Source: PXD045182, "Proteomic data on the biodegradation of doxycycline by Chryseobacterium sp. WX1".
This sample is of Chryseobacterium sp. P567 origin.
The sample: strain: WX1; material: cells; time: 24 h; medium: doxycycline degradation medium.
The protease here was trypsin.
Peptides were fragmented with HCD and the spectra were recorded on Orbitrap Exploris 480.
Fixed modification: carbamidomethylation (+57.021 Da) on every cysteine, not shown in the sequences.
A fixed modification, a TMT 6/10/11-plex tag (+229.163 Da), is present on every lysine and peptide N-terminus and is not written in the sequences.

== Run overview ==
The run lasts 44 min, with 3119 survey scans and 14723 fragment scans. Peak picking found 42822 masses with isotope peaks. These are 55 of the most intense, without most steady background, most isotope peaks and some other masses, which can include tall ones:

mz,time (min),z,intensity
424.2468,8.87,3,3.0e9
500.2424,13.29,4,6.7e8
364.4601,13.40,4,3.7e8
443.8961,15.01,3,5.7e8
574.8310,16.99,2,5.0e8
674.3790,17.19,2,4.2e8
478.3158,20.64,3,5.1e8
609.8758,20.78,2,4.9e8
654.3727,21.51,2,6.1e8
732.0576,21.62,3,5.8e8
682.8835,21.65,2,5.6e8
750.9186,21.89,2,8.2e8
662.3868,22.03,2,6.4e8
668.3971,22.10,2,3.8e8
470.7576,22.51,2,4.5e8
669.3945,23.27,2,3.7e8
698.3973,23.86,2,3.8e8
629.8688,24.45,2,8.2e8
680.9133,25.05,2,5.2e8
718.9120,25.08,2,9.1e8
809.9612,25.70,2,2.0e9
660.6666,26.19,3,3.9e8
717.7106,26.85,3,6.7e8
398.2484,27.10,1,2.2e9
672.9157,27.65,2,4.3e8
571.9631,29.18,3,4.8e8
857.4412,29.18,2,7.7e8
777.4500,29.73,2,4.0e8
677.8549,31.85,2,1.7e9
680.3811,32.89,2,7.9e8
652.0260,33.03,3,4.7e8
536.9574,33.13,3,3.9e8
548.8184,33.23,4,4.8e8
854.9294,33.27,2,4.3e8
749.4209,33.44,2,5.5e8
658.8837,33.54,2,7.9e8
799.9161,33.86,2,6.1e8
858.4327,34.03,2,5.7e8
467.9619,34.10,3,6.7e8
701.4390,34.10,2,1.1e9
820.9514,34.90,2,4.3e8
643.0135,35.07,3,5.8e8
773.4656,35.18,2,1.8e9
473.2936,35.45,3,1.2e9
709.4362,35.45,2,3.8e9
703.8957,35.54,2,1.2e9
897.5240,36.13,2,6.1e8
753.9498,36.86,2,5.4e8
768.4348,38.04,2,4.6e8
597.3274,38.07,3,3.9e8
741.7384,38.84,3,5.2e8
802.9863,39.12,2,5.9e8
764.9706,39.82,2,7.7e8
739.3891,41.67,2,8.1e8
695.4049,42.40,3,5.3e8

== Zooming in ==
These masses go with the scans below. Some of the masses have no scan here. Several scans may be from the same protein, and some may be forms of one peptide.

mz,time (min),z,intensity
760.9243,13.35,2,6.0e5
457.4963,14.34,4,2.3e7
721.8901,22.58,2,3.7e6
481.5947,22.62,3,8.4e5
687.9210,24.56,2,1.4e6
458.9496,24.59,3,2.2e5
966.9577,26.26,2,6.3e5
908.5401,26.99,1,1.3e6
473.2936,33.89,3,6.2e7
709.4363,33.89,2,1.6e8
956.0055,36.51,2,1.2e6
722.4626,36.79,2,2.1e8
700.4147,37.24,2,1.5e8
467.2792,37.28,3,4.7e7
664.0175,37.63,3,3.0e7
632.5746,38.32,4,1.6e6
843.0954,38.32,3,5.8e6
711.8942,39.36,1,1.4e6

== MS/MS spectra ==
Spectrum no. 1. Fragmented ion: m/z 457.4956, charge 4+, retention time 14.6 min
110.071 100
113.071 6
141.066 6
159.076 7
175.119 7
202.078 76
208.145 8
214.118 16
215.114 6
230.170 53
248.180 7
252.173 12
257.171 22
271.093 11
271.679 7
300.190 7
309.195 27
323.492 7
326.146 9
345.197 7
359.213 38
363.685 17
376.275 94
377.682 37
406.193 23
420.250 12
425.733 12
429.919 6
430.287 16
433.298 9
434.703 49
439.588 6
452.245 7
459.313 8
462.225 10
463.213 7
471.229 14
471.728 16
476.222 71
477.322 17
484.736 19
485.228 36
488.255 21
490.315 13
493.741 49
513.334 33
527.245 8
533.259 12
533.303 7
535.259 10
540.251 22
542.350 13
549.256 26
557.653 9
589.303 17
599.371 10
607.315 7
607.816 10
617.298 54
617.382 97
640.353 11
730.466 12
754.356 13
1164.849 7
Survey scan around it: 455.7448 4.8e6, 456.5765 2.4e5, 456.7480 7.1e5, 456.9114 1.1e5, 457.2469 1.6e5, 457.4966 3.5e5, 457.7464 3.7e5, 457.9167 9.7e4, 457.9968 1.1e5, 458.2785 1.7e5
Putative peptide: EEEHGGTQIGT(-h2o)TK
Certainty: fairly high, 85%
Other contenders: EEEHGGTQIGTT(-h2o)K (very low, 5%)
Fragment matches (first sequence): y1 at 376.275 | y2 at 477.322 | y4 at 617.382 | y4²⁺ at 309.195 | y5 at 730.466 | b1 at 359.213 | b2 at 488.255 | b3 at 617.298 | b4 at 754.356 | b4²⁺ at 377.682 | b5²⁺ at 406.193 | b6²⁺ at 434.703 | b7²⁺ at 485.228 | b8²⁺ at 549.256 | y2-H2O at 459.313 | y3-H2O at 542.350 | y3-H2O²⁺ at 271.679 | y4-H2O at 599.371 | y4-H2O²⁺ at 300.190 | b7-H2O²⁺ at 476.222 | b8-H2O²⁺ at 540.251 | a3 at 589.303 | internal-GT(-h2o)-CO at 113.071 | internal-GT(-h2o) at 141.066 | internal-GT at 159.076 | imm. H at 110.071 | whole tag at 230.170

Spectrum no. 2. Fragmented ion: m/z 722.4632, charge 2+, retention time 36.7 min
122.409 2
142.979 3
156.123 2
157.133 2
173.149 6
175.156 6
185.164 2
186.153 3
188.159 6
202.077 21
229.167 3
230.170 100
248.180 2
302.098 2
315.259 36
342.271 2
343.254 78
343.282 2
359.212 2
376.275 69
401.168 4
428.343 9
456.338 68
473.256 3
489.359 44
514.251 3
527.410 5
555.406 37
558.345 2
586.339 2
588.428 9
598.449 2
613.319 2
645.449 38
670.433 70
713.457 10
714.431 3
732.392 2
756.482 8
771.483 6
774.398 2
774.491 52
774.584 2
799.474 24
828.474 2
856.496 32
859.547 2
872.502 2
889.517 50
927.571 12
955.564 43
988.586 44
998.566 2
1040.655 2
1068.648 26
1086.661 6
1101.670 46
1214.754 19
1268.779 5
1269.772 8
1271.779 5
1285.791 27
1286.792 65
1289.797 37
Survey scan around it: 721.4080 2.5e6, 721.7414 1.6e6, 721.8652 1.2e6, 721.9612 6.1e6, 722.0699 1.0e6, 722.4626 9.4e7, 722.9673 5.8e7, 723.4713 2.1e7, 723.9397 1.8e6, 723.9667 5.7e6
Putative peptide: LLVDEGVIK
Certainty: low, 60%
Other contenders: LIVDEGVIK (low, 40%)
Fragment matches (first sequence): y1 at 376.275 | y2 at 489.359 | y3 at 588.428 | y4 at 645.449 | y5 at 774.491 | y6 at 889.517 | y7 at 988.586 | y8 at 1101.670 | b1 at 343.254 | b2 at 456.338 | b3 at 555.406 | b4 at 670.433 | b5 at 799.474 | b6 at 856.496 | b7 at 955.564 | b8 at 1068.648 | y5-H2O at 756.482 | a1 at 315.259 | a2 at 428.343 | a3 at 527.410 | a5 at 771.483 | a7 at 927.571 | a8 at 1040.655 | precursor-H2O²⁺ at 713.457 | internal-DEG at 302.098 | internal-VDEG at 401.168 | whole tag at 230.170

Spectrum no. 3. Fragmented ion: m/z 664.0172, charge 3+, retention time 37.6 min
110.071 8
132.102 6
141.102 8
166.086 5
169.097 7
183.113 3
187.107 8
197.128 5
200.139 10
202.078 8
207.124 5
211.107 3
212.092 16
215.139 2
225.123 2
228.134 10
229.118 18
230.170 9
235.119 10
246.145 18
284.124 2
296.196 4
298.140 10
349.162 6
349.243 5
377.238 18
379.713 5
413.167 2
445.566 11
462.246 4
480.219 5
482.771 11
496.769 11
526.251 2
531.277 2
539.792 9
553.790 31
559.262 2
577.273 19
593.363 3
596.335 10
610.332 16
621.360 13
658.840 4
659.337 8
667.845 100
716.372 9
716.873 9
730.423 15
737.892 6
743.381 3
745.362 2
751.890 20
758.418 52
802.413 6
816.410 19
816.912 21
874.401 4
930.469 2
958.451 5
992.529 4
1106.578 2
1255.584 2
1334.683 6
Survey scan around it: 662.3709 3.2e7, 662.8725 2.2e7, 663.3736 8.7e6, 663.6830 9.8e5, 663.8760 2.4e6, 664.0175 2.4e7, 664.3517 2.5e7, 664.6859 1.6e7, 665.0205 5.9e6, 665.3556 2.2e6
Putative peptide: FPFHPHNIDPAEINI
Certainty: high, 99%
Fragment matches: y1 at 132.102 | y2 at 246.145 | b1 at 377.238 | b3 at 621.360 | b4 at 758.418 | b4²⁺ at 379.713 | b6 at 992.529 | b6²⁺ at 496.769 | b7 at 1106.578 | b7²⁺ at 553.790 | b8²⁺ at 610.332 | b9 at 1334.683 | b9²⁺ at 667.845 | b10²⁺ at 716.372 | b11²⁺ at 751.890 | b12²⁺ at 816.410 | y2-H2O at 228.134 | y2-NH3 at 229.118 | b9-H2O²⁺ at 658.840 | b9-NH3²⁺ at 659.337 | b11-NH3²⁺ at 743.381 | a1 at 349.243 | a3 at 593.363 | a4 at 730.423 | internal-PA-CO at 141.102 | internal-PA at 169.097 | internal-HP-CO at 207.124 | internal-HP at 235.119 | internal-DPA at 284.124 | internal-PAE at 298.140 | internal-PHN at 349.162 | internal-DPAE at 413.167 | internal-PHNI at 462.246 | internal-HNID at 480.219 | internal-PHNID at 577.273 | imm. H at 110.071 | whole tag at 230.170 | b10²⁺ iso1 at 716.873 | b12²⁺ iso1 at 816.912

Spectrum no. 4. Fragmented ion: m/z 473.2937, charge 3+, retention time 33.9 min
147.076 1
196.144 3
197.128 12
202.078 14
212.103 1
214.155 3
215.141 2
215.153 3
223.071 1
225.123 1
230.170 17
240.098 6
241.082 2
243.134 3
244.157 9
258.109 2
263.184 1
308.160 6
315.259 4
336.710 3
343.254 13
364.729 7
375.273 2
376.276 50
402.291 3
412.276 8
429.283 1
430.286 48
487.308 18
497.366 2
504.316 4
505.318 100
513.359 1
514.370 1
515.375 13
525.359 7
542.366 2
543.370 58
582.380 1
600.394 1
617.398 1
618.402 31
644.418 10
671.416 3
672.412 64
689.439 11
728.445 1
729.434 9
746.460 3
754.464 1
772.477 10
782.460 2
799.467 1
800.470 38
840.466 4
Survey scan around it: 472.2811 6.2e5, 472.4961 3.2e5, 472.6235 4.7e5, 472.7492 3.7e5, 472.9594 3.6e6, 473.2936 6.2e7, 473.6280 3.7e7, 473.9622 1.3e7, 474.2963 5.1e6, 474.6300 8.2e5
Putative peptide: LSLEQIEK
Certainty: high, 99%
Fragment matches: y1 at 376.276 | y2 at 505.318 | y3 at 618.402 | y4 at 746.460 | b1 at 343.254 | b2 at 430.286 | b3 at 543.370 | b4 at 672.412 | b5 at 800.470 | y2-H2O at 487.308 | y2-H2O²⁺ at 244.157 | y3-H2O at 600.394 | y4-H2O at 728.445 | y4-NH3 at 729.434 | y4-H2O²⁺ at 364.729 | b2-H2O at 412.276 | b3-H2O at 525.359 | b5-H2O at 782.460 | a1 at 315.259 | a2 at 402.291 | a3 at 515.375 | a4 at 644.418 | a5 at 772.477 | internal-LE-CO at 215.141 | internal-LE-H2O at 225.123 | internal-EQ-H2O at 240.098 | internal-LE at 243.134 | internal-EQ at 258.109 | whole tag at 230.170

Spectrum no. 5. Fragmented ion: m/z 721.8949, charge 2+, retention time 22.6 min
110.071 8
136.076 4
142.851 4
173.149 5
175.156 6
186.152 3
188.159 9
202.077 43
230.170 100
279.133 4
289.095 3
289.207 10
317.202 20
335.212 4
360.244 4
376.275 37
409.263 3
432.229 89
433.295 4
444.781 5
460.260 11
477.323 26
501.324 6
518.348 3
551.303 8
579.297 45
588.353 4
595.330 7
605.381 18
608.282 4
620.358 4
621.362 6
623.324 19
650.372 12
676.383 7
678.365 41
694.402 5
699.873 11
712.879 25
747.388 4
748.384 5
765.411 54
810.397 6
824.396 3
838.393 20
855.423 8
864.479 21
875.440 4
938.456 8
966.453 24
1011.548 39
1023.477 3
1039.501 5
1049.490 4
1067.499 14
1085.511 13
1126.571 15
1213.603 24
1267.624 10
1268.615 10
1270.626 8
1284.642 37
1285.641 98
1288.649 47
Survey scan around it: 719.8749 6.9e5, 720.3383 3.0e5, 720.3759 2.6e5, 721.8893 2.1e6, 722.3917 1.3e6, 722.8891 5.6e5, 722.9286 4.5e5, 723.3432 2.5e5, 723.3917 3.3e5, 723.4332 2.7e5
Putative peptide: SDFVCQTK
Certainty: fairly high, 90%
Fragment matches: y1 at 376.275 | y2 at 477.323 | y3 at 605.381 | y4 at 765.411 | y5 at 864.479 | y6 at 1011.548 | y7 at 1126.571 | b1 at 317.202 | b2 at 432.229 | b3 at 579.297 | b4 at 678.365 | b5 at 838.393 | b6 at 966.453 | b7 at 1067.499 | y3-NH3 at 588.353 | y4-NH3 at 748.384 | b7-H2O at 1049.490 | a1 at 289.207 | a3 at 551.303 | a4 at 650.372 | a5 at 810.397 | a6 at 938.456 | a7 at 1039.501 | precursor-H2O²⁺ at 712.879 | internal-CQ at 289.095 | whole tag at 230.170

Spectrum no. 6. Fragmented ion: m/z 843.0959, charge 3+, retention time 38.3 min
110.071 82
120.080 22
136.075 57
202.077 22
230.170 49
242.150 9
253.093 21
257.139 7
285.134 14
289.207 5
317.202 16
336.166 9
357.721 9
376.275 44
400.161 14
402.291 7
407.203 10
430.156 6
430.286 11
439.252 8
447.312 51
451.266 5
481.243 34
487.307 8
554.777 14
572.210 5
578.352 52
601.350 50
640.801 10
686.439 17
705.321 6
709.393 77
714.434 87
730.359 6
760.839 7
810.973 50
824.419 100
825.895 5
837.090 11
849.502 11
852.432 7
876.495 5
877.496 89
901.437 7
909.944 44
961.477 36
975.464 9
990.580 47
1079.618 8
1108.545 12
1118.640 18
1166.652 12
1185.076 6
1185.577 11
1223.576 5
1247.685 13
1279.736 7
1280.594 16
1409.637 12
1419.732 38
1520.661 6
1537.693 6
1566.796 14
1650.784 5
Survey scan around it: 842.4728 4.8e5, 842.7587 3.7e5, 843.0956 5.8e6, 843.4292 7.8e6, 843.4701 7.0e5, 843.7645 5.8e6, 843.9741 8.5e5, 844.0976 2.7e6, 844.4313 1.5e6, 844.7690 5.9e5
Putative peptide: SIGNLYLQEGDFHDMMAK
Certainty: high, 99%
Fragment matches: y1 at 376.275 | y2 at 447.312 | y3 at 578.352 | y4 at 709.393 | y5 at 824.419 | y6 at 961.477 | y6²⁺ at 481.243 | y7 at 1108.545 | y7²⁺ at 554.777 | y8 at 1223.576 | y9 at 1280.594 | y9²⁺ at 640.801 | y10 at 1409.637 | y10²⁺ at 705.321 | y11 at 1537.693 | y12 at 1650.784 | y12²⁺ at 825.895 | b1 at 317.202 | b2 at 430.286 | b3 at 487.307 | b4 at 601.350 | b5 at 714.434 | b6 at 877.496 | b7 at 990.580 | b8 at 1118.640 | b9 at 1247.685 | b11 at 1419.732 | b12 at 1566.796 | b13²⁺ at 852.432 | b14²⁺ at 909.944 | b15²⁺ at 975.464 | y11-NH3 at 1520.661 | y11-NH3²⁺ at 760.839 | b14-NH3²⁺ at 901.437 | a1 at 289.207 | a2 at 402.291 | a5 at 686.439 | a6 at 849.502 | precursor-H2O³⁺ at 837.090 | internal-LQ at 242.150 | internal-HD at 253.093 | internal-FH-CO at 257.139 | internal-FH at 285.134 | internal-DFH at 400.161 | internal-QEGD at 430.156 | imm. H at 110.071 | imm. F at 120.080 | imm. Y at 136.075 | whole tag at 230.170

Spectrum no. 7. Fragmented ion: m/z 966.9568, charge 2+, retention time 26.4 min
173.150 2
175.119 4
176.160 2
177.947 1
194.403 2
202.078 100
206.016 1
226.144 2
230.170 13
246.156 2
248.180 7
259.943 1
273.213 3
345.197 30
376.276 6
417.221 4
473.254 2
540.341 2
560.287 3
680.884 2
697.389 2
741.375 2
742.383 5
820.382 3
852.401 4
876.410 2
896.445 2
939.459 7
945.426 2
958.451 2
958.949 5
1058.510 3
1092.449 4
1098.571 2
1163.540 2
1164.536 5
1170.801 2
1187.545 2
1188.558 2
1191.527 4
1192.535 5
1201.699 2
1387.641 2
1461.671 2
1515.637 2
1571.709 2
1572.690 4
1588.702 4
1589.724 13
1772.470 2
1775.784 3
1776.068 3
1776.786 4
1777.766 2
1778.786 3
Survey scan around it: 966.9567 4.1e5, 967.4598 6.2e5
Putative peptide: N(deam)QSWECGVPVEGNAR
Certainty: high, 99%
Fragment matches: y1 at 175.119 | y2 at 246.156 | y4 at 417.221 | y7 at 742.383 | y10 at 1058.510 | y11 at 1187.545 | y14 at 1588.702 | b1 at 345.197 | b2 at 473.254 | b3 at 560.287 | b7 at 1092.449 | b8 at 1191.527 | b10 at 1387.641 | a8 at 1163.540 | precursor-NH3²⁺ at 958.451 | whole tag at 230.170 | y11 iso1 at 1188.558 | b8 iso1 at 1192.535

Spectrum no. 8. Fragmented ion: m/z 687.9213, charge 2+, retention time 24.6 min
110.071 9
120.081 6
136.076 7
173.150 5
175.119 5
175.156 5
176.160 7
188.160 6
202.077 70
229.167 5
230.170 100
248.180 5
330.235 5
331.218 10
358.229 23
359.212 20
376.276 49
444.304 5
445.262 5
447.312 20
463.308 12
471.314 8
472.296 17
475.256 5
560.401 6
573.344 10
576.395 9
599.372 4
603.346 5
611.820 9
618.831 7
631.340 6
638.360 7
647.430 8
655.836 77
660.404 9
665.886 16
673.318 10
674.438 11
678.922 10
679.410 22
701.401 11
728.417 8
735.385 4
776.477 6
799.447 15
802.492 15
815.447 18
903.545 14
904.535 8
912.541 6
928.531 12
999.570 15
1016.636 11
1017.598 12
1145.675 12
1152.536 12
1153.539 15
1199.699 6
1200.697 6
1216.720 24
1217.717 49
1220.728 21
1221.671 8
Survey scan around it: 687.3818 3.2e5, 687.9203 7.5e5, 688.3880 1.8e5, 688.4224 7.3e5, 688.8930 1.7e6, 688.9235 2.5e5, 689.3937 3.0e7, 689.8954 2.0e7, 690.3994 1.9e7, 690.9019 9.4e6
Putative peptide: ELTQNIAK
Certainty: high, 99%
Fragment matches: y1 at 376.276 | y2 at 447.312 | y3 at 560.401 | y4 at 674.438 | y5 at 802.492 | y6 at 903.545 | y7 at 1016.636 | b1 at 359.212 | b2 at 472.296 | b3 at 573.344 | b4 at 701.401 | b5 at 815.447 | b6 at 928.531 | b7 at 999.570 | a1 at 331.218 | a2 at 444.304 | precursor-H2O²⁺ at 678.922 | precursor-NH3²⁺ at 679.410 | whole tag at 230.170

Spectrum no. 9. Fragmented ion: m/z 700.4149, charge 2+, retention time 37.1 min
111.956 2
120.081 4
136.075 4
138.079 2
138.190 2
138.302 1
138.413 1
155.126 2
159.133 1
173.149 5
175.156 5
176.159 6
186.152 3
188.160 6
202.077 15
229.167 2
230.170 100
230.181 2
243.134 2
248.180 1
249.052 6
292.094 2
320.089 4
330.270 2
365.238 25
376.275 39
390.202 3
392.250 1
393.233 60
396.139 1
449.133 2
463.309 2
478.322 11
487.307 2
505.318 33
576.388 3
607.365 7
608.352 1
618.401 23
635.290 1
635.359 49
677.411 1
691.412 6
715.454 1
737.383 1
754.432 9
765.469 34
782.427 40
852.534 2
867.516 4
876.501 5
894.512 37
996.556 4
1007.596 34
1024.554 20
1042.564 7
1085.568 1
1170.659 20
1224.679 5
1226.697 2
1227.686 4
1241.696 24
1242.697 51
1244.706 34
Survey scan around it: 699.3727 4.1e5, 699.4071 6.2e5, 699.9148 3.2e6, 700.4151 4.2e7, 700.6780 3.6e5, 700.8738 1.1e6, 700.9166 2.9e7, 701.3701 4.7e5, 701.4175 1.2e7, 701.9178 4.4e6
Putative peptide: YIEFIEK
Certainty: fairly high, 90%
Other contenders: YLEFLEK (very low, 10%)
Fragment matches (first sequence): y1 at 376.275 | y2 at 505.318 | y3 at 618.401 | y4 at 765.469 | y5 at 894.512 | y6 at 1007.596 | b1 at 393.233 | b3 at 635.359 | b4 at 782.427 | b6 at 1024.554 | y2-H2O at 487.307 | y5-H2O at 876.501 | a1 at 365.238 | a2 at 478.322 | a3 at 607.365 | a4 at 754.432 | a6 at 996.556 | precursor-H2O²⁺ at 691.412 | internal-IE at 243.134 | internal-IEF at 390.202 | imm. F at 120.081 | imm. Y at 136.075 | whole tag at 230.170

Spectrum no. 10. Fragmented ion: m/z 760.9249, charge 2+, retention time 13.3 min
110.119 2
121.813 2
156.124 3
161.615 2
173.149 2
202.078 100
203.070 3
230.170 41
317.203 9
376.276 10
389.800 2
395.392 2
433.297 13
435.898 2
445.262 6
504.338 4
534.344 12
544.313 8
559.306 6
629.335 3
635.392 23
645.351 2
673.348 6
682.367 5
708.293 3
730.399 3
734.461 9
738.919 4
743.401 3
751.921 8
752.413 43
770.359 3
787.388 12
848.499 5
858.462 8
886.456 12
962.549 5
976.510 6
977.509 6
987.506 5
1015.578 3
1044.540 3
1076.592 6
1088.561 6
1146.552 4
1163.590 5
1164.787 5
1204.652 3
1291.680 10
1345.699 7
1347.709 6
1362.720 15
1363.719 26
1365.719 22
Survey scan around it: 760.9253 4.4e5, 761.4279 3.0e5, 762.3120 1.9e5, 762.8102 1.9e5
Putative peptide: SQNNNVTTGK
Certainty: high, 99%
Fragment matches: y1 at 376.276 | y2 at 433.297 | y3 at 534.344 | y4 at 635.392 | y5 at 734.461 | y6 at 848.499 | y7 at 962.549 | y8 at 1076.592 | y9 at 1204.652 | b1 at 317.203 | b2 at 445.262 | b3 at 559.306 | b4 at 673.348 | b5 at 787.388 | b6 at 886.456 | b7 at 987.506 | b8 at 1088.561 | b5-NH3 at 770.359 | a4 at 645.351 | a6 at 858.462 | precursor-H2O²⁺ at 751.921 | precursor-NH3²⁺ at 752.413 | whole tag at 230.170

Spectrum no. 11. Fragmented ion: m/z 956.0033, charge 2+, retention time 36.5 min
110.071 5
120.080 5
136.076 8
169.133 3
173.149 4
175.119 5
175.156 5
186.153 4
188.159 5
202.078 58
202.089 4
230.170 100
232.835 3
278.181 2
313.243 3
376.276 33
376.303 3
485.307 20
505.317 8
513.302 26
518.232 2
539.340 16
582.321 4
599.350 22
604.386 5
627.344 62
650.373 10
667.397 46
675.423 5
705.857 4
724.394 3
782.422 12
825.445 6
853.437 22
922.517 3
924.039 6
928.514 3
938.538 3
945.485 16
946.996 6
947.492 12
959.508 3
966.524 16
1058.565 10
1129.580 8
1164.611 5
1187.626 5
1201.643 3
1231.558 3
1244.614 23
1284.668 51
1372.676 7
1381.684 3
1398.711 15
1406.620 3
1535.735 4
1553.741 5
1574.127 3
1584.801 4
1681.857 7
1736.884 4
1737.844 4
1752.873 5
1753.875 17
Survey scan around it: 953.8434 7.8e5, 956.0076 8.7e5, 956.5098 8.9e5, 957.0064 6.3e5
Putative peptide: PWNPELYDQYK
Certainty: high, 99%
Fragment matches: y1 at 376.276 | y2 at 539.340 | y3 at 667.397 | y4 at 782.422 | y5 at 945.485 | y6 at 1058.565 | y7 at 1187.626 | y8 at 1284.668 | y9 at 1398.711 | y10 at 1584.801 | b2 at 513.302 | b3 at 627.344 | b4 at 724.394 | b5 at 853.437 | b6 at 966.524 | b7 at 1129.580 | b8 at 1244.614 | b9 at 1372.676 | b10 at 1535.735 | y3-NH3 at 650.373 | y9-NH3 at 1381.684 | a2 at 485.307 | a3 at 599.350 | a5 at 825.445 | precursor-H2O²⁺ at 946.996 | precursor-NH3²⁺ at 947.492 | imm. Y at 136.076 | whole tag at 230.170

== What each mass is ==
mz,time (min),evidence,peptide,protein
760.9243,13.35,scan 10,SQNNNVTTGK,pyrG
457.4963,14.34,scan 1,EEEHGGTQIGT(-h2o)TK (site uncertain),purA
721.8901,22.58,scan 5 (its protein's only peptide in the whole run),SDFVCQTK,MBL fold metallo-hydrolase (A0A411DLL6) (rests on one peptide)
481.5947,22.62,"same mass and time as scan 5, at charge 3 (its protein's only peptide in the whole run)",SDFVCQTK,MBL fold metallo-hydrolase (A0A411DLL6) (rests on one peptide)
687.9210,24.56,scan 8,ELTQNIAK,glmS
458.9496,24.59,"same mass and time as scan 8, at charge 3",ELTQNIAK,glmS
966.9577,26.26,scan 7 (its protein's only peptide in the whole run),N(deam)QSWECGVPVEGNAR,nuoA (rests on one peptide)
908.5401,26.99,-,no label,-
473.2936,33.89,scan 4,LSLEQIEK,glmS
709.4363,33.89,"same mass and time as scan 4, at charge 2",LSLEQIEK,glmS
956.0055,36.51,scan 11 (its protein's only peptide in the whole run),PWNPELYDQYK,Methyltransferase domain-containing protein (A0A411DTG7) (rests on one peptide)
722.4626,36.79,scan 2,LLVDEGVIK (I or L uncertain),glmS
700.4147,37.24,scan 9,YIEFIEK,purA
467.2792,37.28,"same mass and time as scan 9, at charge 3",YIEFIEK,purA
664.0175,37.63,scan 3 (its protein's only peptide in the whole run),FPFHPHNIDPAEINI,Thioesterase (A0A411DS00) (rests on one peptide)
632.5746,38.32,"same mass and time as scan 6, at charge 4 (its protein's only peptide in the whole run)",SIGNLYLQEGDFHDMMAK,DUF4350 domain-containing protein (A0A411DNI7) (rests on one peptide)
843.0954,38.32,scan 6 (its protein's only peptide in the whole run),SIGNLYLQEGDFHDMMAK,DUF4350 domain-containing protein (A0A411DNI7) (rests on one peptide)
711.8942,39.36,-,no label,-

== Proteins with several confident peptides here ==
- Scans 1 and 9: 2 peptides of Adenylosuccinate synthetase (purA, A0A411DQU9, Chryseobacterium indologenes). These scans cover residues 117-129 and 397-403 of its 428 residues.
- Scans 2, 4 and 8: 3 peptides of Glutamine--fructose-6-phosphate aminotransferase [isomerizing] (glmS, A0A411DPV4, Chryseobacterium indologenes). These scans cover residues 245-252, 278-286 and 461-468 of its 617 residues.